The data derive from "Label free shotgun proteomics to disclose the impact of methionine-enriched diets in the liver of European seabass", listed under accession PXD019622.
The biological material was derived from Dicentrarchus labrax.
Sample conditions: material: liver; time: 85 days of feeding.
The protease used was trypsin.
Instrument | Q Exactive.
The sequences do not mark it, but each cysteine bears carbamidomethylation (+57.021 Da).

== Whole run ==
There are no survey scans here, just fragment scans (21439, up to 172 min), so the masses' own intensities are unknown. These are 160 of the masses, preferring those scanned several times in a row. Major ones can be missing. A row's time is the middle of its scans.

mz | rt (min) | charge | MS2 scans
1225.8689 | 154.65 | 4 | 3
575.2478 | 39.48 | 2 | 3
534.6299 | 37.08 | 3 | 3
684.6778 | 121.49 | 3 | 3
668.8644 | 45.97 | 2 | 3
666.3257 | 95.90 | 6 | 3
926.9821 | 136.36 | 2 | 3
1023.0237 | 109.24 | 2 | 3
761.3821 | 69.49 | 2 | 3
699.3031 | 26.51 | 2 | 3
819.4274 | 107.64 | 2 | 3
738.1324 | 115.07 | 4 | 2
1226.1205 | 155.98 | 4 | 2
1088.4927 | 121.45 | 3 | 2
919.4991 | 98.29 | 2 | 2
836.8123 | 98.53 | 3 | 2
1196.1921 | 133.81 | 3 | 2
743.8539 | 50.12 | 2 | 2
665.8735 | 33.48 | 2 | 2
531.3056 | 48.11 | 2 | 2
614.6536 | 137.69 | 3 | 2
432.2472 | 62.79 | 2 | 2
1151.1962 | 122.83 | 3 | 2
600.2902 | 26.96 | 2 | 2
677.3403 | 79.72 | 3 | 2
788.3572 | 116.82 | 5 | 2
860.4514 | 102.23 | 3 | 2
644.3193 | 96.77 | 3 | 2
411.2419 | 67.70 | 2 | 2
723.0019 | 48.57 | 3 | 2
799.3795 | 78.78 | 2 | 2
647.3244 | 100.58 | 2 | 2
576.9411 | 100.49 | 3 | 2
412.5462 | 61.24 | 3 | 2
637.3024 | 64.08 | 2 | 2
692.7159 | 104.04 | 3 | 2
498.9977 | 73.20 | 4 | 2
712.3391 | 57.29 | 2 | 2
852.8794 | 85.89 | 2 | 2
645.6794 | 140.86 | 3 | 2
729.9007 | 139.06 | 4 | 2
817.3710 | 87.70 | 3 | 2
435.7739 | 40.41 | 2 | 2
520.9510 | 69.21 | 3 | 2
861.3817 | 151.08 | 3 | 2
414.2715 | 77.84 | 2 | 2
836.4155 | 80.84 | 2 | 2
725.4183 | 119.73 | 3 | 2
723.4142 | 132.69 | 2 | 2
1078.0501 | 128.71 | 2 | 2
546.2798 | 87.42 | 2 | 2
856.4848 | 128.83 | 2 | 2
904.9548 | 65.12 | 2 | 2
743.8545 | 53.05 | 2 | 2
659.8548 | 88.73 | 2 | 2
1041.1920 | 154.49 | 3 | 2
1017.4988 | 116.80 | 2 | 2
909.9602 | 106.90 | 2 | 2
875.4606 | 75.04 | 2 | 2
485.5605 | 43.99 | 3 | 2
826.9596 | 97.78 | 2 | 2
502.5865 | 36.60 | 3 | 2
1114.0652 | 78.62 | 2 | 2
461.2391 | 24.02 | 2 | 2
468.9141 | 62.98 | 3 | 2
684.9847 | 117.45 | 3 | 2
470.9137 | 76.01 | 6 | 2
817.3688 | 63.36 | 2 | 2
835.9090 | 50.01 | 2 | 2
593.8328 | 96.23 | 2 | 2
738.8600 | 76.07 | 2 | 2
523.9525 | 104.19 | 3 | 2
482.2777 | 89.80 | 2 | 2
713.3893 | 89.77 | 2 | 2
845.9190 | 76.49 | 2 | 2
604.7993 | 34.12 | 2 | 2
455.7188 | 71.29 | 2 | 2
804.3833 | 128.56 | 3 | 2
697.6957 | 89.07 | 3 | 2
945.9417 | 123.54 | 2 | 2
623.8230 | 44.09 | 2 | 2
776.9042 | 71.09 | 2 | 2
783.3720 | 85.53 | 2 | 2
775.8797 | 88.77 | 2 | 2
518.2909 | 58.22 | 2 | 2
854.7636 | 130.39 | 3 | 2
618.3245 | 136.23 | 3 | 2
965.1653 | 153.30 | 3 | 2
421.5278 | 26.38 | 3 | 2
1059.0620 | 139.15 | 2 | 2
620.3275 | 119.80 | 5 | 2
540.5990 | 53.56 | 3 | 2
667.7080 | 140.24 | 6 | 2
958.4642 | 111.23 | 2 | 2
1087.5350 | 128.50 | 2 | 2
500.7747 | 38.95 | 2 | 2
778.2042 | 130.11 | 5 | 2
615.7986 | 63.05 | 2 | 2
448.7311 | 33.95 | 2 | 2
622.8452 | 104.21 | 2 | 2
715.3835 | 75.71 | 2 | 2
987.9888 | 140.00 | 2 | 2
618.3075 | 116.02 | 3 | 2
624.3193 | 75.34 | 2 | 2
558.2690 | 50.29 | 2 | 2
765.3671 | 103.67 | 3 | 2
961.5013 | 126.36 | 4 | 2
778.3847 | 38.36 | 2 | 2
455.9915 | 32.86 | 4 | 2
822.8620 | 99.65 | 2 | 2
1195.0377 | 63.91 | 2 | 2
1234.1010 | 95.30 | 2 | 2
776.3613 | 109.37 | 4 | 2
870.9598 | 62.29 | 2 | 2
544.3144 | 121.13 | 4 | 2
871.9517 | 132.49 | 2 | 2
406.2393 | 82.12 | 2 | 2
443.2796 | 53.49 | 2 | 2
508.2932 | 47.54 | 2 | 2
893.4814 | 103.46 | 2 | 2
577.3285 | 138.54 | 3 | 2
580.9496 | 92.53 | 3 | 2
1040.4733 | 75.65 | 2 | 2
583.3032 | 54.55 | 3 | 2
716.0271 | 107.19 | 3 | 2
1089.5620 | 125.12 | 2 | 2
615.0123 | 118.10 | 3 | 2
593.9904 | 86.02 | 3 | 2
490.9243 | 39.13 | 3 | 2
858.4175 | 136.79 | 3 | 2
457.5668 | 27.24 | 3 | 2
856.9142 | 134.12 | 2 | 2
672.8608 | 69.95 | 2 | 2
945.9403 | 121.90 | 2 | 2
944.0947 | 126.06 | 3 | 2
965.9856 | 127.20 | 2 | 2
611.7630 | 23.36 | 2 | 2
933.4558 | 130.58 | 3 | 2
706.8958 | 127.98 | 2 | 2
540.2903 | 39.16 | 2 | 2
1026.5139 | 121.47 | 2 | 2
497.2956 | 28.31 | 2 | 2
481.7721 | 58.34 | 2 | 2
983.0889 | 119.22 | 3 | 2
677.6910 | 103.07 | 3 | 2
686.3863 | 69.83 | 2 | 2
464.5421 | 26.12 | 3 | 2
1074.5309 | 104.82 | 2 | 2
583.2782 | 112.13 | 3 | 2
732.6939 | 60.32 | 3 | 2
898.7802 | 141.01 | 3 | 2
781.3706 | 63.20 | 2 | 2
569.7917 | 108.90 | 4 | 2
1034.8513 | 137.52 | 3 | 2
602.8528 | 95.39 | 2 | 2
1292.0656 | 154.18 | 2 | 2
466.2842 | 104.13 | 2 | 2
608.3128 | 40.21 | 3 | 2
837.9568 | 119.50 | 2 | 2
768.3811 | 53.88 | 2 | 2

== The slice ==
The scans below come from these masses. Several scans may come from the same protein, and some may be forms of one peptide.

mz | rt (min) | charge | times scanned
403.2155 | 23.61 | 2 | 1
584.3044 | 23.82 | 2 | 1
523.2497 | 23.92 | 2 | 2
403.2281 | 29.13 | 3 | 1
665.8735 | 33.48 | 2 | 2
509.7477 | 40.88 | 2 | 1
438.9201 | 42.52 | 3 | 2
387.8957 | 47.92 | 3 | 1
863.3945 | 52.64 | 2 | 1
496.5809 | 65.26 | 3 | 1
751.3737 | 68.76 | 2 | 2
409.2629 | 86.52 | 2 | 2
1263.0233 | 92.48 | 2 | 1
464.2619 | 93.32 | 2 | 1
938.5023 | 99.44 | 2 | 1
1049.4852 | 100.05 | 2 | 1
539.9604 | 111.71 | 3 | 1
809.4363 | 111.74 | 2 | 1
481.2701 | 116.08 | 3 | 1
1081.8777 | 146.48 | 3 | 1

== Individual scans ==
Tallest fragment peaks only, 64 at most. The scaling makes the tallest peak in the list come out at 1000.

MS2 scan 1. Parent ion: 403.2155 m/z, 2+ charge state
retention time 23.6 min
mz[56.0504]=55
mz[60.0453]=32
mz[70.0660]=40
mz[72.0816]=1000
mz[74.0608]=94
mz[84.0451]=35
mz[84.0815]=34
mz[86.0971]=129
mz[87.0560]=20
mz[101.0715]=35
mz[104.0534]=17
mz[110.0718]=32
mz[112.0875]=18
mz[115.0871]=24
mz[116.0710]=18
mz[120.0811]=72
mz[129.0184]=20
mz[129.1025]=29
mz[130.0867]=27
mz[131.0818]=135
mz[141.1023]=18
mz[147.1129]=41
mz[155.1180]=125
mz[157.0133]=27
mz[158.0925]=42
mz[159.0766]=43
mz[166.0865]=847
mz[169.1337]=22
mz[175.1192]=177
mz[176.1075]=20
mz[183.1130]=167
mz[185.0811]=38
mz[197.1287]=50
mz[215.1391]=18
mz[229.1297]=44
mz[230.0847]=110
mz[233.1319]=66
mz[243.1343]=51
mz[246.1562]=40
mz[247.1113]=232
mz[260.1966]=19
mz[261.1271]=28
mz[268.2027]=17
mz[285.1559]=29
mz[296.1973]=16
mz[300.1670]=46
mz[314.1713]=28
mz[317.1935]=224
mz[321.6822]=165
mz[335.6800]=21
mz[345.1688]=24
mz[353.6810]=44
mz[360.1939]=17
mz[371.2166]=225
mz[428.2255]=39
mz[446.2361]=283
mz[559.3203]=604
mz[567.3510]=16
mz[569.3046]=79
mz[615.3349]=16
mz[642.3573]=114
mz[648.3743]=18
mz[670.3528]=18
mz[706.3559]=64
Interpreted peaks:
V immonium	72.0816
E-H2O immonium	84.0451
L/I immonium	86.0971
M immonium	104.0534
R-NH3 immonium	112.0875
y(1)-NH3	158.0925
y(1)	175.1192
b(2)-CH4SO	183.1130
int. LE-CO	215.1391
y(2)-NH3	229.1297
int. M[+15.9949]L-CO	233.1319
int. LE	243.1343
y(2)	246.1562
b(2)	247.1113
int. M[+15.9949]L	261.1271
b(3)-CH4SO	296.1973
y(3)-NH3	300.1670
int. LEA	314.1713
y(3)	317.1935
y(6)-CH4SO 2+	321.6822
y(6)-NH3 2+	345.1688
y(6) 2+	353.6810
b(3)	360.1939
precursor-CH4SO 2+	371.2166
y(4)-H2O	428.2255
y(4)	446.2361
y(5)	559.3203
y(6)-CH4SO	642.3573
y(6)	706.3559
Assignment: VM[+15.9949]LEAAR
P(correct): 0.99
Lower-ranked matches: none found
Protein: Aldehyde dehydrogenase 9 family, member A1a, tandem duplicate 2 (LOC127350611, A0A8P4JYZ5)

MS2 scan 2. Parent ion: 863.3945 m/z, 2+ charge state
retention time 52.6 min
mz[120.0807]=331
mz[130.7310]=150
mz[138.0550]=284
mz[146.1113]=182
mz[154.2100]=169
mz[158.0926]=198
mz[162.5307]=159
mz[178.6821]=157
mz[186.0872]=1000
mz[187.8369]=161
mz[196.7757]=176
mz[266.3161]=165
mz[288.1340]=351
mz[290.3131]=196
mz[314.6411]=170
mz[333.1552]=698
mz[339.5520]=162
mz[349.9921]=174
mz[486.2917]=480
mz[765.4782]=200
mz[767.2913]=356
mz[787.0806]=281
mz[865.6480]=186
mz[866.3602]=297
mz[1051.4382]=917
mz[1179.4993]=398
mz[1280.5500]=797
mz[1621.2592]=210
Interpreted peaks:
F immonium	120.0807
a(2)	158.0926
b(2)	186.0872
b(3)	333.1552
y(6)	767.2913
y(7)	866.3602
y(9)	1051.4382
y(10)	1179.4993
y(11)	1280.5500
Assignment: ANFLTQGQVCCNGTR
P(correct): 0.99
Lower-ranked matches: none found
Protein: Aldehyde dehydrogenase 9 family, member A1a, tandem duplicate 2 (LOC127350611, A0A8P4JYZ5)

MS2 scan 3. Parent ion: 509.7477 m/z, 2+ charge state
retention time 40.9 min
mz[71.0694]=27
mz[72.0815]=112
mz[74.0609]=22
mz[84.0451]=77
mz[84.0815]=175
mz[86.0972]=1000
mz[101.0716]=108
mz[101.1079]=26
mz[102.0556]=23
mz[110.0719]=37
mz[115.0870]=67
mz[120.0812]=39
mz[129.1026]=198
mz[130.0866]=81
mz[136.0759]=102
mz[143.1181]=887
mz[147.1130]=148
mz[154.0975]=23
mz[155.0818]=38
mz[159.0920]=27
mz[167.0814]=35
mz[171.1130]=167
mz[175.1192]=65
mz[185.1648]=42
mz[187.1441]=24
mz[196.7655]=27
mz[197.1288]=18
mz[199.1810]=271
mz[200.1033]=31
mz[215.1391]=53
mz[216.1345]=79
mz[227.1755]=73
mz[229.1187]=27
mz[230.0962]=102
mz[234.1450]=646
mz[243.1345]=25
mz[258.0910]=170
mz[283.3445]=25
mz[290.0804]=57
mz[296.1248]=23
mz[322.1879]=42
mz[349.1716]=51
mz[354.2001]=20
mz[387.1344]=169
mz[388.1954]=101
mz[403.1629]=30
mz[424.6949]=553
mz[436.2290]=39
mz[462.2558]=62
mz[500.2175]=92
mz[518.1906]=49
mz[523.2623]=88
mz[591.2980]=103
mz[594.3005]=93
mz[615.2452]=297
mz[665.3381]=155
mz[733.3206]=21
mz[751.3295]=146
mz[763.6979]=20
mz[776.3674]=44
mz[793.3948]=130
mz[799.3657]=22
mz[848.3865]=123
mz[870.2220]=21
Interpreted peaks:
E-H2O immonium	84.0451
K-NH3 immonium	84.0815
L/I immonium	86.0972
K immonium	101.1079
E immonium	102.0556
y(1)-H2O	129.1026
y(1)-NH3	130.0866
a(2)	143.1181
y(1)	147.1130
b(2)	171.1130
int. EL-CO	215.1391
y(2)-H2O	216.1345
int. LD	229.1187
int. PC-CO	230.0962
y(2)	234.1450
int. EL	243.1345
int. PC	258.0910
int. CE	290.0804
y(3)	349.1716
int. PCE	387.1344
int. CEL	403.1629
y(7) 2+	424.6949
y(4)	462.2558
int. LPCE	500.2175
int. CELD	518.1906
y(5)	591.2980
int. PCELD	615.2452
y(6)-H2O	733.3206
y(6)	751.3295
y(7)	848.3865
Assignment: GLPCELDSK
P(correct): 0.99
Lower-ranked matches: none found
Protein: UDP-glucuronosyltransferase (LOC127365858, A0A8C4HYC9)

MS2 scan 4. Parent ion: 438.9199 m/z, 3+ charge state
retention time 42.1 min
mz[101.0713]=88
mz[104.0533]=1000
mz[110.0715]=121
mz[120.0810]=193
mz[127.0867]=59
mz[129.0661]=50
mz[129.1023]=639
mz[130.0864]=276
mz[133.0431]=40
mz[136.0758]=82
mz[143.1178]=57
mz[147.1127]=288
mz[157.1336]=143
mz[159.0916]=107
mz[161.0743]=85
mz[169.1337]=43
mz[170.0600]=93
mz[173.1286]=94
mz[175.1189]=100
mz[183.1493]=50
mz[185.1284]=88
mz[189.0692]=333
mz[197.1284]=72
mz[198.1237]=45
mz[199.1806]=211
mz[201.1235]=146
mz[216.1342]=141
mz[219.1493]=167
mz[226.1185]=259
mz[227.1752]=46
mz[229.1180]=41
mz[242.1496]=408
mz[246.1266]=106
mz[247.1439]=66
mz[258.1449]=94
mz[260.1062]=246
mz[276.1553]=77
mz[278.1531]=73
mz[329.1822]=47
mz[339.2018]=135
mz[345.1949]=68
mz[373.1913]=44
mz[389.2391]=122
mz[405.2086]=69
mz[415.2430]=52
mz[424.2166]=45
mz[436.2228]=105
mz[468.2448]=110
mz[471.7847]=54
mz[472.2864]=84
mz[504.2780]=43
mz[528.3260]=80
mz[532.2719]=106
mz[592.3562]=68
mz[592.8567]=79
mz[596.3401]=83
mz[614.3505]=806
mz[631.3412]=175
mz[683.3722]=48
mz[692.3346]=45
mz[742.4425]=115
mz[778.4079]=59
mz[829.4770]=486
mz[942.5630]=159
Interpreted peaks:
Q immonium	101.0713
M immonium	104.0533
int. GA	129.0661
y(1)-H2O	129.1023
y(1)-NH3	130.0864
y(1)	147.1127
int. AL-CO	157.1336
a(2)	161.0743
int. IS-CO	173.1286
int. AL	185.1284
b(2)	189.0692
int. PQ-CO	198.1237
int. LI-CO	199.1806
int. IS	201.1235
int. SK	216.1342
int. PQ	226.1185
int. LI	227.1752
int. QL	242.1496
y(2)-H2O	258.1449
b(3)	260.1062
y(2)	276.1553
int. PQL	339.2018
a(4)	345.1949
b(4)	373.1913
y(3)	389.2391
y(7) 2+	415.2430
int. PQLE	468.2448
y(8) 2+	471.7847
y(9) 2+	528.3260
y(11) 2+	592.3562
y(11) 2+ M+1	592.8567
y(5)-H2O	596.3401
y(5)	614.3505
y(6)	742.4425
y(7)	829.4770
y(8)	942.5630
Assignment: MGALISKPQLEK
P(correct): 0.99
Lower-ranked matches: none found
Protein: Aldehyde dehydrogenase 9 family, member A1a, tandem duplicate 2 (LOC127350611, A0A8P4JYZ5)

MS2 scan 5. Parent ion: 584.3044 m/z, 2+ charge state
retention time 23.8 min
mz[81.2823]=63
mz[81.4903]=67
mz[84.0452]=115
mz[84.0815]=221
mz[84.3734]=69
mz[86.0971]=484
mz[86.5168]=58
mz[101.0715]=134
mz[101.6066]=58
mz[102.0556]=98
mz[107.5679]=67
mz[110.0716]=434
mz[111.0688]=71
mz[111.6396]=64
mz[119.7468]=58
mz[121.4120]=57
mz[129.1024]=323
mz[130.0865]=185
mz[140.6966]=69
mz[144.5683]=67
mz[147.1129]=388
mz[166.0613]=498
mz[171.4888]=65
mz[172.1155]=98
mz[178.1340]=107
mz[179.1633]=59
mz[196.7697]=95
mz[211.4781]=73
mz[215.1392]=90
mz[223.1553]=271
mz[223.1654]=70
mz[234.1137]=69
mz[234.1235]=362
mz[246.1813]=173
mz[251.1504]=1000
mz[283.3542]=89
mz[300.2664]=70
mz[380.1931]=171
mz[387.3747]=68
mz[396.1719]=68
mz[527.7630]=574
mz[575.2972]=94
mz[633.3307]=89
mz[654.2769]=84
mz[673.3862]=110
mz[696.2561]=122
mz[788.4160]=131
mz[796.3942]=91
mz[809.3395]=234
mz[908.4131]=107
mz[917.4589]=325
Interpreted peaks:
E-H2O immonium	84.0452
K-NH3 immonium	84.0815
L/I immonium	86.0971
Q immonium	101.0715
E immonium	102.0556
H immonium	110.0716
y(1)-H2O	129.1024
y(1)-NH3	130.0865
y(1)	147.1129
a(2)	223.1553
y(2)	246.1813
b(2)	251.1504
b(3)	380.1931
b(7)-H2O 2+	396.1719
y(9) 2+	527.7630
precursor-H2O 2+	575.2972
y(6)	673.3862
y(7)	788.4160
b(7)	809.3395
y(8)	917.4589
Assignment: LHEDGEQLVK
P(correct): 0.99
Lower-ranked matches: none found
Protein: Sterol carrier protein 2 (scp2a, A0A8C4NQI8)

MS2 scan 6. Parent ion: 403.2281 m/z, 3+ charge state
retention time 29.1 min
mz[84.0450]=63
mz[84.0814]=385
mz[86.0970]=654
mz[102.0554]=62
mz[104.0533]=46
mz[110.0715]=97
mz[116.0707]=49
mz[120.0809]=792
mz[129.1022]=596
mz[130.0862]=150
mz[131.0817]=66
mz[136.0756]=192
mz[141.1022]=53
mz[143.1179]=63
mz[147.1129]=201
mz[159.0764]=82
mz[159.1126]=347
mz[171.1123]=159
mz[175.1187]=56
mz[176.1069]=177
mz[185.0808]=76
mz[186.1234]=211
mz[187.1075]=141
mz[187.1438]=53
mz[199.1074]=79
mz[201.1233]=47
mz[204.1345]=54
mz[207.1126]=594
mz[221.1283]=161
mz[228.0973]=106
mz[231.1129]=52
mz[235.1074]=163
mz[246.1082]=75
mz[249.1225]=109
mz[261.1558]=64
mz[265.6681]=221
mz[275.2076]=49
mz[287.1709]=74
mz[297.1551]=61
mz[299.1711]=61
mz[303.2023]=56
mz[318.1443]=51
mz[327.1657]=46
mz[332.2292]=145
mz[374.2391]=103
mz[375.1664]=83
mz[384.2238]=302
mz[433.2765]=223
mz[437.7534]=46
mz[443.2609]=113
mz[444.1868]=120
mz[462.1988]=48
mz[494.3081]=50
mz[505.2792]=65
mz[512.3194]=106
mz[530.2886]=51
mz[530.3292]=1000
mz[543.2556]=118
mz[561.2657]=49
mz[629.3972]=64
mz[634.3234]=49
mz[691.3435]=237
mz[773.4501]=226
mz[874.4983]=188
Interpreted peaks:
K-NH3 immonium	84.0814
F immonium	120.0809
y(1)-H2O	129.1022
y(1)-NH3	130.0862
y(1)	147.1129
a(2)	159.1126
b(2)	187.1075
int. TGS-H2O	228.0973
int. TGS	246.1082
y(5) 2+	265.6681
y(2)	275.2076
int. TGK	287.1709
y(3)	332.2292
int. PTGK	384.2238
y(4)	433.2765
y(9) 2+	437.7534
y(5)-H2O	512.3194
y(5)	530.3292
b(6)-H2O	561.2657
y(6)	629.3972
y(8)	773.4501
y(9)	874.4983
Assignment: VSFTGSVPTGKK
P(correct): 0.99
Lower-ranked matches: none found
Protein: Aldehyde dehydrogenase 9 family, member A1a, tandem duplicate 2 (LOC127350611, A0A8P4JYZ5)

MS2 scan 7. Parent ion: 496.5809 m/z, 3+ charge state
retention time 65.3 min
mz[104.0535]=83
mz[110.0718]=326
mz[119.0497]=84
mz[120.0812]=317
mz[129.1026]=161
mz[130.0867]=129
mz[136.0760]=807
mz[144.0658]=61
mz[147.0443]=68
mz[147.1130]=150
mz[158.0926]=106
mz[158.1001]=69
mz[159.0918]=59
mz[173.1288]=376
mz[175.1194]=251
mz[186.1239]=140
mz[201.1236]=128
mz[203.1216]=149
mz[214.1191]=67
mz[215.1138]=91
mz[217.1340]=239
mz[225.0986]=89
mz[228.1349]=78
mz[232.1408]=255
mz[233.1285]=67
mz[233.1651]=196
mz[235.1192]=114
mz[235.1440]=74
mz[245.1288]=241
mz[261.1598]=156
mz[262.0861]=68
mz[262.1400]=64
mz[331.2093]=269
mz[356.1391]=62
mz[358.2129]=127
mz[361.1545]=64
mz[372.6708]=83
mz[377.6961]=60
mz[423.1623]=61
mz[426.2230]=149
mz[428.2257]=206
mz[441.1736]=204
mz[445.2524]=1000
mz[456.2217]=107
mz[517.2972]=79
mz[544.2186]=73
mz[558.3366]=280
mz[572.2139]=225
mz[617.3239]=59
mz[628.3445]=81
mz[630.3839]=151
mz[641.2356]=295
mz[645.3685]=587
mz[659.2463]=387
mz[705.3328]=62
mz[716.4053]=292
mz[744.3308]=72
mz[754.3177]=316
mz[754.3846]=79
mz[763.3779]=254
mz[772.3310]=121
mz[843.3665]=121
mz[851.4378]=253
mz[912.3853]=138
Interpreted peaks:
M immonium	104.0535
H immonium	110.0718
y(1)-NH3	158.0926
int. SI-CO	173.1288
y(1)	175.1194
int. NV-CO	186.1239
int. SI	201.1236
int. NV	214.1191
y(2)-NH3	215.1138
int. SH	225.0986
int. LN	228.1349
y(2)	232.1408
y(3)	331.2093
int. SHM	356.1391
b(4)-H2O	423.1623
y(4)-NH3	428.2257
b(4)	441.1736
y(4)	445.2524
a(5)	544.2186
y(5)	558.3366
b(5)	572.2139
y(6)-NH3	628.3445
b(6)-H2O	641.2356
y(6)	645.3685
b(6)	659.2463
y(7)	716.4053
a(7)	744.3308
b(7)-H2O	754.3177
b(7)	772.3310
b(8)	843.3665
b(9)-H2O	912.3853
Assignment: DTSHMSIASLNVGR
P(correct): 0.99
Lower-ranked matches: none found
Protein: Direct IAP-binding protein with low pI (LOC127362293, A0A8P4G9I4)

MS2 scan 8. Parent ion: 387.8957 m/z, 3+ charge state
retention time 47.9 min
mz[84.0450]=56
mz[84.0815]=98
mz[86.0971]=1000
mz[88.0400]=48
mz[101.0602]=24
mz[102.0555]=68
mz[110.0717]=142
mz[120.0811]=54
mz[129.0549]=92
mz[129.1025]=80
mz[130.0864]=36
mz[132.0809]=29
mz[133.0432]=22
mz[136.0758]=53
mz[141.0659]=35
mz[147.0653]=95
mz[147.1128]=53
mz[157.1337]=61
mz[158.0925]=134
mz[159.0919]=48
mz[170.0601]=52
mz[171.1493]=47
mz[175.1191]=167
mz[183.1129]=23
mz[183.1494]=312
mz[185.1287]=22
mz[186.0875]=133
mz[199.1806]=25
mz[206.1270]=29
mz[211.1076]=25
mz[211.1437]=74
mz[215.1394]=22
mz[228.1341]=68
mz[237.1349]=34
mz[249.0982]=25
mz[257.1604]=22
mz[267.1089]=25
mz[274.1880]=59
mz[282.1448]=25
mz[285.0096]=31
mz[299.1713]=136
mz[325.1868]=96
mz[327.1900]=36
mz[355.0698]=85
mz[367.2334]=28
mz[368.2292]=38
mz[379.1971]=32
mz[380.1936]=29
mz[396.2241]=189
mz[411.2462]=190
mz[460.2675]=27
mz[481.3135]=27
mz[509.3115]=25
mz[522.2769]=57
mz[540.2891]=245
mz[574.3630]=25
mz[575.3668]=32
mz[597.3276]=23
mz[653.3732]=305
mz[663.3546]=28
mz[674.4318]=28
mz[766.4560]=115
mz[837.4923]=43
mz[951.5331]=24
Interpreted peaks:
E-H2O immonium	84.0450
L/I immonium	86.0971
E immonium	102.0555
H immonium	110.0717
int. AI-CO	157.1337
y(1)-NH3	158.0925
y(1)	175.1191
a(2)	183.1494
int. AI	185.1287
int. NA	186.0875
y(3) 2+	206.1270
b(2)	211.1437
int. IN	228.1341
int. HV	237.1349
int. EH-H2O	249.0982
y(2)-NH3	257.1604
int. EH	267.1089
y(2)	274.1880
int. INA	299.1713
b(3)	325.1868
y(5) 2+	327.1900
a(4)	368.2292
b(4)-NH3	379.1971
int. IEH	380.1936
b(4)	396.2241
y(3)	411.2462
a(5)	481.3135
b(5)	509.3115
y(4)-H2O	522.2769
y(4)	540.2891
y(5)	653.3732
y(6)	766.4560
y(7)	837.4923
y(8)	951.5331
Assignment: PINAIIEHVR
P(correct): 0.90
Lower-ranked matches: none found

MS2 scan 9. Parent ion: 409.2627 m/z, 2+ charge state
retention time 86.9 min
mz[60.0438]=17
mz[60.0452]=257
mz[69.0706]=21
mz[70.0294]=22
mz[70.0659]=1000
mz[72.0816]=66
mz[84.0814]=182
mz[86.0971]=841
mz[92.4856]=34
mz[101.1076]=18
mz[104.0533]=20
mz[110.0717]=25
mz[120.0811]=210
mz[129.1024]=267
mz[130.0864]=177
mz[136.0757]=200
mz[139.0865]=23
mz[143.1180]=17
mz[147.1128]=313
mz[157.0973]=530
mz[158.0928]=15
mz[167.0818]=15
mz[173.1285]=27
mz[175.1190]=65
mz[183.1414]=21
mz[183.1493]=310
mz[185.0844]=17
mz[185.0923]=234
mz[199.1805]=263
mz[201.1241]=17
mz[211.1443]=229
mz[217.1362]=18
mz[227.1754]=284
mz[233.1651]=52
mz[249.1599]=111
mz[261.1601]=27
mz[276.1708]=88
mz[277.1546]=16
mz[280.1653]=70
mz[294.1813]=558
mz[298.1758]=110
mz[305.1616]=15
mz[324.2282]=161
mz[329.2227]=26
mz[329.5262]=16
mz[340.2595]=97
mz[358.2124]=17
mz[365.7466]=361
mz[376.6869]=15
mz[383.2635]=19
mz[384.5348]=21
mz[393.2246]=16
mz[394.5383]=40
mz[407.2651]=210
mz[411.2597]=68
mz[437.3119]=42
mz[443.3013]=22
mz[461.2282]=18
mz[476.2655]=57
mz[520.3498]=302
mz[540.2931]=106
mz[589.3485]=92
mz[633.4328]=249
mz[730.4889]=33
Interpreted peaks:
a(1)	60.0438
P immonium	70.0659
K-NH3 immonium	84.0814
L/I immonium	86.0971
K immonium	101.1076
F immonium	120.0811
y(1)-H2O	129.1024
y(1)-NH3	130.0864
y(1)	147.1128
a(2)	157.0973
b(2)-H2O	167.0818
int. PL-CO	183.1493
b(2)	185.0923
int. LL-CO	199.1805
int. PL	211.1443
int. LL	227.1754
int. IF-CO	233.1651
int. IF	261.1601
y(2)-H2O	276.1708
y(2)-NH3	277.1546
b(3)-H2O	280.1653
y(2)	294.1813
b(3)	298.1758
int. PLL	324.2282
int. LLI	340.2595
y(6) 2+	365.7466
a(4)	383.2635
y(3)	407.2651
b(4)	411.2597
int. PLLI	437.3119
y(4)	520.3498
y(5)	633.4328
y(6)	730.4889
Assignment: SPLLIFK
P(correct): 0.99
Lower-ranked matches: none found
Protein: Aldehyde dehydrogenase 9 family, member A1a, tandem duplicate 2 (LOC127350611, A0A8P4JYZ5)

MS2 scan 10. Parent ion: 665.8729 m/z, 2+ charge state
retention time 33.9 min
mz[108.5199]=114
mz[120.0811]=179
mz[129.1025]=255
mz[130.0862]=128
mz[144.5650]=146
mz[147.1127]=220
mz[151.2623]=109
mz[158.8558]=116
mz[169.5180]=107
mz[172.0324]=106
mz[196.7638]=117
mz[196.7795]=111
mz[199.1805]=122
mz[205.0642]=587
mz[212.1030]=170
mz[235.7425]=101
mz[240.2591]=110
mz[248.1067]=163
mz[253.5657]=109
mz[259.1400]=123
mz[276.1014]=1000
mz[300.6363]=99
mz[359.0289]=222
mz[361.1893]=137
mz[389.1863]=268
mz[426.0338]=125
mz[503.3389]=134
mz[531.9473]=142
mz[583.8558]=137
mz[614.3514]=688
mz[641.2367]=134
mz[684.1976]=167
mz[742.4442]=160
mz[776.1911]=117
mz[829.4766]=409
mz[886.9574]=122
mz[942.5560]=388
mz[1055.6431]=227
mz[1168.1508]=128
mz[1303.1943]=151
Relative to scan 4, this peptide measures about 15.99 Da heavier. The peaks in common include scan 4's y(1), y(5), y(6), y(7) and y(8). Moved by the same mass: scan 4's b(2) to 205.0642, b(3) to 276.1014, b(4) to 389.1863.
Interpreted peaks:
y(1)-H2O	129.1025
y(1)-NH3	130.0862
y(1)	147.1127
b(2)	205.0642
b(3)-CH4SO	212.1030
a(3)	248.1067
b(3)	276.1014
a(4)	361.1893
b(4)	389.1863
y(5)	614.3514
y(6)	742.4442
y(7)	829.4766
y(8)	942.5560
y(9)	1055.6431
Assignment: M[+15.9949]GALISKPQLEK
P(correct): 0.99
Lower-ranked matches: none found
Protein: Aldehyde dehydrogenase 9 family, member A1a, tandem duplicate 2 (LOC127350611, A0A8P4JYZ5)

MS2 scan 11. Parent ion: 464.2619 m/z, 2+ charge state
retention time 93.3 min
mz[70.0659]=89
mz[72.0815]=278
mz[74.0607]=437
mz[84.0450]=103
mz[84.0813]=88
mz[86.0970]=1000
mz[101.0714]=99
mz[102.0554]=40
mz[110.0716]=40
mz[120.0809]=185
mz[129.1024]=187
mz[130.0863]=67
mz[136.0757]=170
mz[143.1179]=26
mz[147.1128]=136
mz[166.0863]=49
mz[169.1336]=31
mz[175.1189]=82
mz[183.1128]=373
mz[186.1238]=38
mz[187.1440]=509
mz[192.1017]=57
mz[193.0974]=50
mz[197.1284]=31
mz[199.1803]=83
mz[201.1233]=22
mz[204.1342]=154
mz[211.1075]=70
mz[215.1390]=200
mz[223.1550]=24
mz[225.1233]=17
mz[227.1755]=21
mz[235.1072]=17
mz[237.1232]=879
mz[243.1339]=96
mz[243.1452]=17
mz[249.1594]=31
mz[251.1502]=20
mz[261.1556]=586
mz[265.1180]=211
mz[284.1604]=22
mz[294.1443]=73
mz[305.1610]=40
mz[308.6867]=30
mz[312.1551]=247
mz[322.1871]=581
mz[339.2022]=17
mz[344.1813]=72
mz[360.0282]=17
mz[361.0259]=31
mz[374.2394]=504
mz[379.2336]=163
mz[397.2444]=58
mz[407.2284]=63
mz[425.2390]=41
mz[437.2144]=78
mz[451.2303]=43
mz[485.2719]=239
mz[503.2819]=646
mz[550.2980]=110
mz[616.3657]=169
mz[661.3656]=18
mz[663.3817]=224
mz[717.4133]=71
Interpreted peaks:
V immonium	72.0815
T immonium	74.0607
a(1)	84.0450
K-NH3 immonium	84.0813
L/I immonium	86.0970
Q immonium	101.0714
E immonium	102.0554
y(1)-H2O	129.1024
y(1)-NH3	130.0863
y(1)	147.1128
a(2)	183.1128
y(2)-H2O	186.1238
int. TL-CO	187.1440
b(2)-H2O	193.0974
int. TL-H2O	197.1284
int. VT	201.1233
y(2)	204.1342
b(2)	211.1075
int. TL	215.1390
int. LE-H2O	225.1233
int. LE	243.1339
y(3)-H2O	243.1452
y(3)	261.1556
a(3)	284.1604
b(3)-H2O	294.1443
y(6) 2+	308.6867
b(3)	312.1551
int. TLE	344.1813
y(4)	374.2394
a(4)	397.2444
b(4)-H2O	407.2284
b(4)	425.2390
y(5)-H2O	485.2719
y(5)	503.2819
y(6)	616.3657
y(7)	717.4133
Assignment: [-17.0265]-QVTLELGGK
P(correct): 0.99
Lower-ranked matches: none found
Protein: Aldehyde dehydrogenase 9 family, member A1a, tandem duplicate 2 (LOC127350611, A0A8P4JYZ5)

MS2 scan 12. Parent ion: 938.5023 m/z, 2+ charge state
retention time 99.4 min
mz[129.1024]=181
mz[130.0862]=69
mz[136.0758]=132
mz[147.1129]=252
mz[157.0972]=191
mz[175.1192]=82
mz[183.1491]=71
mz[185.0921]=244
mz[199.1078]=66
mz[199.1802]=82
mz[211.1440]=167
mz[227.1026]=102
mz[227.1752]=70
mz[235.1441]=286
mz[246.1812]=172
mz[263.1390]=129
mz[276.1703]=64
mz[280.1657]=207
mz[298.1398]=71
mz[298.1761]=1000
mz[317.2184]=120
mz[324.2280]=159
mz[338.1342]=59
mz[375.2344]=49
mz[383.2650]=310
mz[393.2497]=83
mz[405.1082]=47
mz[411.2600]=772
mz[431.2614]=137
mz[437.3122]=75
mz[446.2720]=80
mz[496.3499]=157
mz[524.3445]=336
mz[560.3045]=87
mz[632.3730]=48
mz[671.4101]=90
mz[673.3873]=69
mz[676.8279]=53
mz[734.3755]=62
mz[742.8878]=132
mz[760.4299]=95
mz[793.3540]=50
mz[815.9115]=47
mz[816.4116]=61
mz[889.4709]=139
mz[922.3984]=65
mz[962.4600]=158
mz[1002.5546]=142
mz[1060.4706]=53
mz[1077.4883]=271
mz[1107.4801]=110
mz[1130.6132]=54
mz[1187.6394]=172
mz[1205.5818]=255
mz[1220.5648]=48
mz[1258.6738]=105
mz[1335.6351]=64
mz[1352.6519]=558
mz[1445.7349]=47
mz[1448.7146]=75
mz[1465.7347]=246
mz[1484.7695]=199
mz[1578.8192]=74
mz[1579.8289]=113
Relative to scan 9, the neutral mass is about 1058.48 Da heavier. Recurring here: that scan's b(2), b(3), b(4) and y(1). Moved by the same mass: that scan's y(2) to 1352.6519 (y(11) here), y(3) to 1465.7347 (y(12) here), y(4) to 1578.8192 (y(13) here).
Interpreted peaks:
y(1)-H2O	129.1024
y(1)-NH3	130.0862
y(1)	147.1129
a(2)	157.0972
int. PL-CO	183.1491
b(2)	185.0921
int. LL-CO	199.1802
int. PL	211.1440
int. LL	227.1752
y(2)	246.1812
int. FK	276.1703
b(3)-H2O	280.1657
b(3)	298.1761
y(3)	317.2184
int. PLL	324.2280
a(4)	383.2650
b(4)-H2O	393.2497
int. DCE	405.1082
b(4)	411.2600
y(4)	431.2614
int. PLLI	437.3122
a(5)	496.3499
b(5)	524.3445
y(5)	560.3045
b(6)	671.4101
y(6)	673.3873
y(11) 2+	676.8279
b(14) 2+	815.9115
b(14) 2+ M+1	816.4116
y(8)	962.4600
y(9)-NH3	1060.4706
y(9)	1077.4883
y(10)	1205.5818
y(11)-NH3	1335.6351
y(11)	1352.6519
b(12)	1445.7349
y(12)-NH3	1448.7146
y(12)	1465.7347
y(13)	1578.8192
y(13) M+1	1579.8289
Assignment: SPLLIFKDCELENAVK
P(correct): 0.99
Lower-ranked matches: none found
Protein: Aldehyde dehydrogenase 9 family, member A1a, tandem duplicate 2 (LOC127350611, A0A8P4JYZ5)

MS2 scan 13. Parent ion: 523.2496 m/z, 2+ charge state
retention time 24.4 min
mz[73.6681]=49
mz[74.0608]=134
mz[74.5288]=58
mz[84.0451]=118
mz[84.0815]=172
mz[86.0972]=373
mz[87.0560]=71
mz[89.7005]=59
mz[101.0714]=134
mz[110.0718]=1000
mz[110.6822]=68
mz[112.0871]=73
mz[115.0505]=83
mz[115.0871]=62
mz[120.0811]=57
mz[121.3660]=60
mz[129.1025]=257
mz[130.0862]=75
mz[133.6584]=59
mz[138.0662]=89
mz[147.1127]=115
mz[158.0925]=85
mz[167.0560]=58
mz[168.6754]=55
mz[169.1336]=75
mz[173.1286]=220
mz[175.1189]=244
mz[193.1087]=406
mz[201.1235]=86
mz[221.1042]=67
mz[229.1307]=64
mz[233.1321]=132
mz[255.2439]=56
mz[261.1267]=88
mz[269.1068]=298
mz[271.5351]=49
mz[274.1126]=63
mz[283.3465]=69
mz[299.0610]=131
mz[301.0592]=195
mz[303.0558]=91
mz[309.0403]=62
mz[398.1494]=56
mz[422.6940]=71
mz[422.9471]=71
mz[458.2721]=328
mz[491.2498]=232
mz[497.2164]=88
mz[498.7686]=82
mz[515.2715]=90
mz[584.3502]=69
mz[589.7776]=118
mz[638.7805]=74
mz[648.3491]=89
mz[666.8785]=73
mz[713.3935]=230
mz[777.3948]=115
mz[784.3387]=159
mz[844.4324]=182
Interpreted peaks:
E-H2O immonium	84.0451
L/I immonium	86.0972
N immonium	87.0560
H immonium	110.0718
R-NH3 immonium	112.0871
y(1)-NH3	158.0925
y(1)	175.1189
b(2)	269.1068
b(3)	398.1494
precursor-CH4SO 2+	491.2498
b(4)	497.2164
y(5)-CH4SO	584.3502
y(5)	648.3491
y(6)-CH4SO	713.3935
y(6)	777.3948
y(7)-CH4SO	844.4324
Assignment: HMEVM[+15.9949]INR
P(correct): 0.98
Lower-ranked matches: none found
Protein: Sterol carrier protein 2 (scp2a, A0A8C4NQI8)

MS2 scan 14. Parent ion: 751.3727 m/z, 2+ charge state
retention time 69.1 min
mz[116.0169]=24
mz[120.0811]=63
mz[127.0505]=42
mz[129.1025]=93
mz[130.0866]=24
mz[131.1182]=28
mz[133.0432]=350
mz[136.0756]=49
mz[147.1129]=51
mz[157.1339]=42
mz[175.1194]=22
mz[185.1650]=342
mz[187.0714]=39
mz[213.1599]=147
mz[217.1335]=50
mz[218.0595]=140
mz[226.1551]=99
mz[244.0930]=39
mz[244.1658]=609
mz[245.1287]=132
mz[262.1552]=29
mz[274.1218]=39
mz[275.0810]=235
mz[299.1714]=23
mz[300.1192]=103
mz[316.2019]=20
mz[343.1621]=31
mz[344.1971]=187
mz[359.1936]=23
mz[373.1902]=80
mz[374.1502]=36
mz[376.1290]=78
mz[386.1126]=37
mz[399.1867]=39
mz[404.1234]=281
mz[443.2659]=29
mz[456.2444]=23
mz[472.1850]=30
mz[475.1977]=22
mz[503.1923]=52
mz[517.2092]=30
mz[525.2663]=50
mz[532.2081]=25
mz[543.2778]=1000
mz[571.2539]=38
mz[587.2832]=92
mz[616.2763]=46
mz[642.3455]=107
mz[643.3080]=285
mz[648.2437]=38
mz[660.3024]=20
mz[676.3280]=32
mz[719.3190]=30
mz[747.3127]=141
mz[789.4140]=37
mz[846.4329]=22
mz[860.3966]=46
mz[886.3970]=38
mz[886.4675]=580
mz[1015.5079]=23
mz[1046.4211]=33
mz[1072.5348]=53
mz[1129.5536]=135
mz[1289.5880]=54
Interpreted peaks:
F immonium	120.0811
y(1)-H2O	129.1025
y(1)-NH3	130.0866
C(cam) immonium	133.0432
y(1)	147.1129
a(2)	185.1650
int. GE	187.0714
b(2)	213.1599
int. PF-CO	217.1335
int. CG	218.0595
y(2)-H2O	226.1551
int. GGE	244.0930
y(2)	244.1658
int. PF	245.1287
int. LC	274.1218
int. CGG	275.0810
int. PSD	300.1192
int. PFV	344.1971
y(3)	359.1936
b(3)	373.1902
int. VPSD	399.1867
int. CGGE	404.1234
y(5)-H2O	525.2663
y(5)	543.2778
b(6)	616.2763
y(6)	642.3455
int. PFVPSD	643.3080
y(7)	789.4140
b(8)	860.3966
y(8)	886.4675
y(9)	1015.5079
y(10)	1072.5348
y(11)	1129.5536
y(12)	1289.5880
Assignment: VLCGGEPFVPSDPK
P(correct): 0.99
Lower-ranked matches: none found
Protein: Aldehyde dehydrogenase 9 family, member A1a, tandem duplicate 2 (LOC127350611, A0A8P4JYZ5)

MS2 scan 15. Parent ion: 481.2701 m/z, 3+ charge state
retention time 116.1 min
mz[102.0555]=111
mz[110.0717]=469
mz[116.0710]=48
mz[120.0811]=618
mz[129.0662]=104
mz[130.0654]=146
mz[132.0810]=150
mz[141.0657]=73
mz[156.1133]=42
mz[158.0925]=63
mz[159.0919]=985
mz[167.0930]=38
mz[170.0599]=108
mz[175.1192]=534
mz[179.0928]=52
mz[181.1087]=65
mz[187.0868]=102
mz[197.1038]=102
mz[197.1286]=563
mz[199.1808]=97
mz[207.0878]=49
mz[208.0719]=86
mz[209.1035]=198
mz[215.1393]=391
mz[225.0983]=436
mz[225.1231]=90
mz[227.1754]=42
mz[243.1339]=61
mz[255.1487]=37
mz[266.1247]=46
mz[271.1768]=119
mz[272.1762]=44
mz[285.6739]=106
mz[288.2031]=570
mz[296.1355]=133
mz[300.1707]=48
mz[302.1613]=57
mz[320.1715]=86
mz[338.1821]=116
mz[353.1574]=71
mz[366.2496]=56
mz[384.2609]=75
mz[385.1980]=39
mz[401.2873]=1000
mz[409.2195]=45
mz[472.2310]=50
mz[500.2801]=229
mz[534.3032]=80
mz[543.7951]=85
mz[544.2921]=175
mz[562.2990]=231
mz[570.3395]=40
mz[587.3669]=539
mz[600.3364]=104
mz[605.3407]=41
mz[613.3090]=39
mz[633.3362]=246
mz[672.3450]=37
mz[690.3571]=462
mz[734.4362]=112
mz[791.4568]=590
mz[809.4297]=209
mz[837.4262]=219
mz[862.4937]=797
Interpreted peaks:
a(1)	102.0555
H immonium	110.0717
F immonium	120.0811
int. AG	129.0662
y(1)-NH3	158.0925
W immonium	159.0919
y(1)	175.1192
int. HA-CO	181.1087
int. SH-CO	197.1038
int. LL-CO	199.1808
int. SH-H2O	207.0878
int. HA	209.1035
a(2)	215.1393
int. SH	225.0983
b(2)-H2O	225.1231
int. LL	227.1754
b(2)	243.1339
int. HAG	266.1247
y(2)-NH3	271.1768
int. WL-CO	272.1762
y(4)-NH3 2+	285.6739
y(2)	288.2031
int. SHA	296.1355
int. WL	300.1707
int. LSH-H2O	320.1715
int. LSH	338.1821
int. SHAG	353.1574
y(3)-NH3	384.2609
y(3)	401.2873
int. LSHA	409.2195
y(8) 2+	500.2801
y(9) 2+	543.7951
b(5)-H2O	562.2990
y(4)-NH3	570.3395
y(4)	587.3669
y(10) 2+	600.3364
b(6)-H2O	633.3362
b(7)-H2O	690.3571
y(5)	734.4362
y(6)	791.4568
b(8)-H2O	837.4262
y(7)	862.4937
Assignment: ELLSHAGFWLLR
P(correct): 0.99
Lower-ranked matches: none found
Protein: UDP-glucuronosyltransferase (LOC127365858, A0A8C4HYC9)

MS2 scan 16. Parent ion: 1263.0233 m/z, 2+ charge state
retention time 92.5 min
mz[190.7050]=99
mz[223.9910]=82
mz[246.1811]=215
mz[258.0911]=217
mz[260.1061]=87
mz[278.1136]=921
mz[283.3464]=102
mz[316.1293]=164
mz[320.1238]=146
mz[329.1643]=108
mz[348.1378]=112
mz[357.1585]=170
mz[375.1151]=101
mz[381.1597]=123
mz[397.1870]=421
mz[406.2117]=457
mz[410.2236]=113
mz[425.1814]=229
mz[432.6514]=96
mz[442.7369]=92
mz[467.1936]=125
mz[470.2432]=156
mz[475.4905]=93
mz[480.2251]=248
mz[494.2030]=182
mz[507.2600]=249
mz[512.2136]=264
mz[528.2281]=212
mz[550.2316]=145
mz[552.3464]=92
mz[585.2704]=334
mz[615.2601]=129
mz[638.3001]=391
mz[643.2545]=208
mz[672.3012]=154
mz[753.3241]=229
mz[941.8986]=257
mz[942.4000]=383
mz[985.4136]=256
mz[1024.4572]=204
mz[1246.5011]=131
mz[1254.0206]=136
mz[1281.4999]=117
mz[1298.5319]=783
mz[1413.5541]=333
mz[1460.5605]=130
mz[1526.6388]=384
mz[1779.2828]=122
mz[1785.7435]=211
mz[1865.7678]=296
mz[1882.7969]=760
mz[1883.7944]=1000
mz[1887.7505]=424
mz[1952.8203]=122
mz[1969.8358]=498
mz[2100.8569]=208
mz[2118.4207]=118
Interpreted peaks:
y(2)	246.1811
int. PC	258.0911
b(3)-H2O	260.1061
b(3)	278.1136
int. PCV	357.1585
a(4)	397.1870
y(3)	406.2117
b(4)	425.1814
int. PCVL	470.2432
y(4)	507.2600
int. PCVLD	585.2704
a(6)	615.2601
y(5)	638.3001
b(6)	643.2545
y(6)	753.3241
y(15) 2+	941.8986
y(15) 2+ M+1	942.4000
y(16) 2+	985.4136
y(8)	1024.4572
precursor-H2O 2+	1254.0206
y(10)-NH3	1281.4999
y(10)	1298.5319
y(11)	1413.5541
y(12)	1526.6388
y(14)	1785.7435
y(15)-NH3	1865.7678
y(15)	1882.7969
y(15) M+1	1883.7944
b(16)	1887.7505
y(16)	1969.8358
y(17)	2100.8569
Assignment: GGYFMSPCVLDNCRDDMTCVK
P(correct): 0.99
Lower-ranked matches: none found
Protein: Aldehyde dehydrogenase 9 family, member A1a, tandem duplicate 2 (LOC127350611, A0A8P4JYZ5)

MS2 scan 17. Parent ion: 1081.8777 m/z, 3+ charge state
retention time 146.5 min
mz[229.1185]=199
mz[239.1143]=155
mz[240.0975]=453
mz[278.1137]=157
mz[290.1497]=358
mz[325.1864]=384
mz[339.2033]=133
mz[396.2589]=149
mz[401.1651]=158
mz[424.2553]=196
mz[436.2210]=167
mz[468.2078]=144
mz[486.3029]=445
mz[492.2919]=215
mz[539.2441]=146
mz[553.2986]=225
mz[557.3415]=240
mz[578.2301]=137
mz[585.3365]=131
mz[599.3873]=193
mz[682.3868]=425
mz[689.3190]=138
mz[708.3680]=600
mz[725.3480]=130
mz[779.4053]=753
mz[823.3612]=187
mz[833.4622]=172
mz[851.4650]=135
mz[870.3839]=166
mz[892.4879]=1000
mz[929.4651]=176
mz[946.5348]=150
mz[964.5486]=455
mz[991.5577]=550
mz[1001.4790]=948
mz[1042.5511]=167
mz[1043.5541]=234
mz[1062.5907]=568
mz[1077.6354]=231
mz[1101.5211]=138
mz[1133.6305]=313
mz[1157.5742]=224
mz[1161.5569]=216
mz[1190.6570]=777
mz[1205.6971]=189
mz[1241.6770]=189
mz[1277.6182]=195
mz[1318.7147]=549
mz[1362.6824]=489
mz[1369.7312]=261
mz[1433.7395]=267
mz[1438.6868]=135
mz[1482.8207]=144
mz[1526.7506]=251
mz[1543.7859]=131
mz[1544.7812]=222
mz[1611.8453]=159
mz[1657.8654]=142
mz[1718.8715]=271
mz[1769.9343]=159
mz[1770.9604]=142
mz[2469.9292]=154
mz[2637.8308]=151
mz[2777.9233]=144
Interpreted peaks:
int. PTSD	401.1651
y(4)	492.2919
y(6)	708.3680
y(7)	779.4053
b(7)-H2O	833.4622
b(7)	851.4650
y(8)	892.4879
b(8)-H2O	946.5348
b(8)	964.5486
y(9)	991.5577
y(10)	1062.5907
b(9)	1077.6354
y(11)	1133.6305
y(12)	1190.6570
b(10)	1205.6971
y(14)	1318.7147
y(15)	1433.7395
b(29)-NH3 2+	1526.7506
y(18)	1718.8715
Assignment: KVFDFLTLLQCCPTSDGAGAAVLASEAFVR
P(correct): 0.99
Lower-ranked matches: none found
Protein: Sterol carrier protein 2 (scp2a, A0A8C4NQI8)

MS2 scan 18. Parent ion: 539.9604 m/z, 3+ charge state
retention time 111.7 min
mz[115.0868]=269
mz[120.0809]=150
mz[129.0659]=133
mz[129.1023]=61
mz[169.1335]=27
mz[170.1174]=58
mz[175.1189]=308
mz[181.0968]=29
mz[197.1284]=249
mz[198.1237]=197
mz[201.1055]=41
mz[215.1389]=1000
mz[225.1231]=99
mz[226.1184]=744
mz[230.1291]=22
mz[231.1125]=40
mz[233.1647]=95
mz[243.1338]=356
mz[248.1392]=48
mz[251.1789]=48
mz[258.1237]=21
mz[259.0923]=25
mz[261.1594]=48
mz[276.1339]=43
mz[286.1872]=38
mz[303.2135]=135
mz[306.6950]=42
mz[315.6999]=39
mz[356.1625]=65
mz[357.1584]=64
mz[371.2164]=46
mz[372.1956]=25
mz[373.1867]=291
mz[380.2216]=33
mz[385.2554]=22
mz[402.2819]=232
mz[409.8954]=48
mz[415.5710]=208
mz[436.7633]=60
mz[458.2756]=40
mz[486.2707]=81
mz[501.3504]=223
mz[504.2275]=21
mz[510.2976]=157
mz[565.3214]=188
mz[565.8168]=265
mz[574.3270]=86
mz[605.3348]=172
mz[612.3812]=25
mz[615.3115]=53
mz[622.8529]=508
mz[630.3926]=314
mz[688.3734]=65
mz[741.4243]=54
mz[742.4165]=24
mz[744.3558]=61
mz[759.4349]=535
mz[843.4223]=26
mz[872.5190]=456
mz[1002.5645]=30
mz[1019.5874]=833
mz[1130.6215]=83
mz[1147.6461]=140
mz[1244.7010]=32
Interpreted peaks:
F immonium	120.0809
y(1)	175.1189
int. PQ-CO	198.1237
a(2)	215.1389
b(2)-H2O	225.1231
int. PQ	226.1184
int. FL-CO	233.1647
b(2)	243.1338
int. QF-CO	248.1392
y(4) 2+	251.1789
int. EE	259.0923
int. FL	261.1594
int. QF	276.1339
y(2)-NH3	286.1872
y(2)	303.2135
y(5)-H2O 2+	306.6950
y(5) 2+	315.6999
b(3)-H2O	356.1625
int. MPQ	357.1584
y(6)-H2O 2+	371.2164
int. PQF	373.1867
y(6) 2+	380.2216
y(3)-NH3	385.2554
y(3)	402.2819
y(10) 3+	415.5710
y(7) 2+	436.7633
int. PQFL	486.2707
y(4)	501.3504
int. MPQF	504.2275
y(8) 2+	510.2976
y(9)-H2O 2+	565.3214
y(9)-NH3 2+	565.8168
y(9) 2+	574.3270
y(5)-H2O	612.3812
int. PQFLE	615.3115
y(10) 2+	622.8529
y(5)	630.3926
y(11) 2+	688.3734
y(6)-H2O	741.4243
int. PQFLEE	744.3558
y(6)	759.4349
y(7)	872.5190
y(8)-NH3	1002.5645
y(8)	1019.5874
y(9)-NH3	1130.6215
y(9)	1147.6461
y(10)	1244.7010
Assignment: EIMPQFLEEVVKR
P(correct): 0.99
Lower-ranked matches: none found
Protein: Aldehyde dehydrogenase 9 family, member A1a, tandem duplicate 2 (LOC127350611, A0A8P4JYZ5)

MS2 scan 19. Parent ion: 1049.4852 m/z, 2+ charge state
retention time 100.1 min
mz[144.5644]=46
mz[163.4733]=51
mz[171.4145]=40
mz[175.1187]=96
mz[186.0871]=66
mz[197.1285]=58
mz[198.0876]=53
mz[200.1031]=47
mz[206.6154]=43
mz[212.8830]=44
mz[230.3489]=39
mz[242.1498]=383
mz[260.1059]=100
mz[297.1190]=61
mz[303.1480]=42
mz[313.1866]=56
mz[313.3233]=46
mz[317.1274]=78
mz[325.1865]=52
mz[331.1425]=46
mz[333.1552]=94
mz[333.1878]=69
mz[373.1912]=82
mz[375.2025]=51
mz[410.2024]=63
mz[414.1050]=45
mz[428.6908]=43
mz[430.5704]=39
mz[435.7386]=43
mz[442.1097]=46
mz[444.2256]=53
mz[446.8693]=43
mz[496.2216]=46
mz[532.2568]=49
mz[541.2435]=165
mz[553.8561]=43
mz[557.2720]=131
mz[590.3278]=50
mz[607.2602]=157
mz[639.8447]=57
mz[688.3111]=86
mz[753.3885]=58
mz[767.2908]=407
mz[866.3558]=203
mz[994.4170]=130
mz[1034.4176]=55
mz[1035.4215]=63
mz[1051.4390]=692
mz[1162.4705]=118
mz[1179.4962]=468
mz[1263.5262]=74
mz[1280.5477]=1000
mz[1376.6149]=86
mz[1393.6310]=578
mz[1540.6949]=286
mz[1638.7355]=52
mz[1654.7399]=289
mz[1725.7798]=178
Compared with scan 2, this peptide measures about 372.18 Da heavier. The peaks in common include scan 2's y(6), y(7), y(9), y(10) and y(11).
Interpreted peaks:
y(1)	175.1187
int. AN	186.0871
b(3)	242.1498
int. VC	260.1059
int. MAN	317.1274
int. ANF	333.1552
y(3)	333.1878
b(4)	373.1912
int. NFL	375.2025
b(5)	444.2256
b(6)-NH3	541.2435
y(5)	607.2602
b(7)-NH3	688.3111
y(6)	767.2908
y(7)	866.3558
y(8)	994.4170
y(9)-NH3	1034.4176
y(9)-NH3 M+1	1035.4215
y(9)	1051.4390
y(10)-NH3	1162.4705
y(10)	1179.4962
y(11)-NH3	1263.5262
y(11)	1280.5477
y(12)	1393.6310
y(13)	1540.6949
y(14)	1654.7399
y(15)	1725.7798
Assignment: GALMANFLTQGQVCCNGTR
P(correct): 0.99
Lower-ranked matches: none found
Protein: Aldehyde dehydrogenase 9 family, member A1a, tandem duplicate 2 (LOC127350611, A0A8P4JYZ5)

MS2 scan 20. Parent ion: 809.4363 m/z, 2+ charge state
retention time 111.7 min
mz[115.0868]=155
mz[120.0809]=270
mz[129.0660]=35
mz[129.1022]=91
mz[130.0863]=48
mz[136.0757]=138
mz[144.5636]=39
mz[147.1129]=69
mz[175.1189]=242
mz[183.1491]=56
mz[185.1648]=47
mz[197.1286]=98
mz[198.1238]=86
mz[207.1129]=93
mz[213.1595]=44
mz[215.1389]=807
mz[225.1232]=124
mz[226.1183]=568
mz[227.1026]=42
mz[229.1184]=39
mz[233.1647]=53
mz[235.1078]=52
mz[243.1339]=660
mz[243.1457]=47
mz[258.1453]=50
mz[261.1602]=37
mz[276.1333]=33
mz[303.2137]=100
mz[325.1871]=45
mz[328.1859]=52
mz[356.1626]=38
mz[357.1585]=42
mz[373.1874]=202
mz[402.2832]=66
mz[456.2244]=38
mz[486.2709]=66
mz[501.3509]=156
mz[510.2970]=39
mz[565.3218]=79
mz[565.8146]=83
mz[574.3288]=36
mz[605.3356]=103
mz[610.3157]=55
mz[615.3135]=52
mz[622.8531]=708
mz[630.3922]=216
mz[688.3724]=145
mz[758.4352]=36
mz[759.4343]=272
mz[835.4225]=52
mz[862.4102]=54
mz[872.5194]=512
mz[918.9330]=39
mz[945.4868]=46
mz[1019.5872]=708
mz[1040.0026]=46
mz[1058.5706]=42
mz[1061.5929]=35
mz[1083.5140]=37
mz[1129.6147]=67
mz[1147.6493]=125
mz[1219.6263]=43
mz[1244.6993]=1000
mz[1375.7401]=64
Same neutral mass as scan 18, at another charge and at about the same time. Recurring here: that scan's y(7), y(8), y(8) 2+, y(9), y(9) 2+, y(10), y(10) 2+ and y(11) 2+.
Interpreted peaks:
F immonium	120.0809
y(1)	175.1189
int. PQ-CO	198.1238
a(2)	215.1389
b(2)-H2O	225.1232
int. PQ	226.1183
int. EV	229.1184
int. FL-CO	233.1647
b(2)	243.1339
int. FL	261.1602
int. QF	276.1333
y(2)	303.2137
int. EVV	328.1859
b(3)-H2O	356.1626
int. MPQ	357.1585
int. PQF	373.1874
y(3)	402.2832
int. PQFL	486.2709
y(4)	501.3509
y(8) 2+	510.2970
y(9)-H2O 2+	565.3218
y(9)-NH3 2+	565.8146
y(9) 2+	574.3288
int. PQFLE	615.3135
y(10) 2+	622.8531
y(5)	630.3922
y(11) 2+	688.3724
y(6)	759.4343
y(7)	872.5194
y(8)	1019.5872
y(9)	1147.6493
y(10)	1244.6993
y(11)	1375.7401
Assignment: EIMPQFLEEVVKR
P(correct): 0.99
Lower-ranked matches: none found
Protein: Aldehyde dehydrogenase 9 family, member A1a, tandem duplicate 2 (LOC127350611, A0A8P4JYZ5)

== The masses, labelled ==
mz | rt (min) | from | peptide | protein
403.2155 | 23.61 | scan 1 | VM[+15.9949]LEAAR | Aldehyde dehydrogenase 9 family, member A1a, tandem duplicate 2 (A0A8P4JYZ5)
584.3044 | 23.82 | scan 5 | LHEDGEQLVK | scp2a
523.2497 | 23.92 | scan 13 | HMEVM[+15.9949]INR | scp2a
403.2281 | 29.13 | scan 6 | VSFTGSVPTGKK | Aldehyde dehydrogenase 9 family, member A1a, tandem duplicate 2 (A0A8P4JYZ5)
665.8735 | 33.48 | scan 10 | M[+15.9949]GALISKPQLEK | Aldehyde dehydrogenase 9 family, member A1a, tandem duplicate 2 (A0A8P4JYZ5)
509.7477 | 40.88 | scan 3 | GLPCELDSK | UDP-glucuronosyltransferase (A0A8C4HYC9)
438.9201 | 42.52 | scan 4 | MGALISKPQLEK | Aldehyde dehydrogenase 9 family, member A1a, tandem duplicate 2 (A0A8P4JYZ5)
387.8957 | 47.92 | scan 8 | PINAIIEHVR | -
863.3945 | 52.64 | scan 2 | ANFLTQGQVCCNGTR | Aldehyde dehydrogenase 9 family, member A1a, tandem duplicate 2 (A0A8P4JYZ5)
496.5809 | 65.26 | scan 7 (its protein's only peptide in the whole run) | DTSHMSIASLNVGR | Direct IAP-binding protein with low pI (A0A8P4G9I4) (rests on one peptide)
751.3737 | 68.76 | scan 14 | VLCGGEPFVPSDPK | Aldehyde dehydrogenase 9 family, member A1a, tandem duplicate 2 (A0A8P4JYZ5)
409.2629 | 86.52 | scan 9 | SPLLIFK | Aldehyde dehydrogenase 9 family, member A1a, tandem duplicate 2 (A0A8P4JYZ5)
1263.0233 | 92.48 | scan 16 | GGYFMSPCVLDNCRDDMTCVK | Aldehyde dehydrogenase 9 family, member A1a, tandem duplicate 2 (A0A8P4JYZ5)
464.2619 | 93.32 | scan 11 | [-17.0265]-QVTLELGGK | Aldehyde dehydrogenase 9 family, member A1a, tandem duplicate 2 (A0A8P4JYZ5)
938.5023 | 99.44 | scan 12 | SPLLIFKDCELENAVK | Aldehyde dehydrogenase 9 family, member A1a, tandem duplicate 2 (A0A8P4JYZ5)
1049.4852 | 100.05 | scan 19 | GALMANFLTQGQVCCNGTR | Aldehyde dehydrogenase 9 family, member A1a, tandem duplicate 2 (A0A8P4JYZ5)
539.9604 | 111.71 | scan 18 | EIMPQFLEEVVKR | Aldehyde dehydrogenase 9 family, member A1a, tandem duplicate 2 (A0A8P4JYZ5)
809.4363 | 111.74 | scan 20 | EIMPQFLEEVVKR | Aldehyde dehydrogenase 9 family, member A1a, tandem duplicate 2 (A0A8P4JYZ5)
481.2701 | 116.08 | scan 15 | ELLSHAGFWLLR | UDP-glucuronosyltransferase (A0A8C4HYC9)
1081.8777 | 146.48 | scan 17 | KVFDFLTLLQCCPTSDGAGAAVLASEAFVR | scp2a

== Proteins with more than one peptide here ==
- Scans 1, 2, 4, 6, 9, 10, 11, 12, 14, 16, 18, 19 and 20: 11 peptides of Aldehyde dehydrogenase 9 family, member A1a, tandem duplicate 2 (LOC127350611, A0A8P4JYZ5). These scans cover residues 128-134, 280-291, 302-345, 351-363, 379-390, 405-418 and 421-441 of its 546 residues.
- Scans 3 and 15: 2 peptides of UDP-glucuronosyltransferase (LOC127365858, A0A8C4HYC9). These scans cover residues 173-181 and 245-256 of its 528 residues.
- Scans 5, 13 and 17: 3 peptides of Sterol carrier protein 2 (scp2a, A0A8C4NQI8). These scans cover residues 128-135, 199-228 and 427-436 of its 522 residues.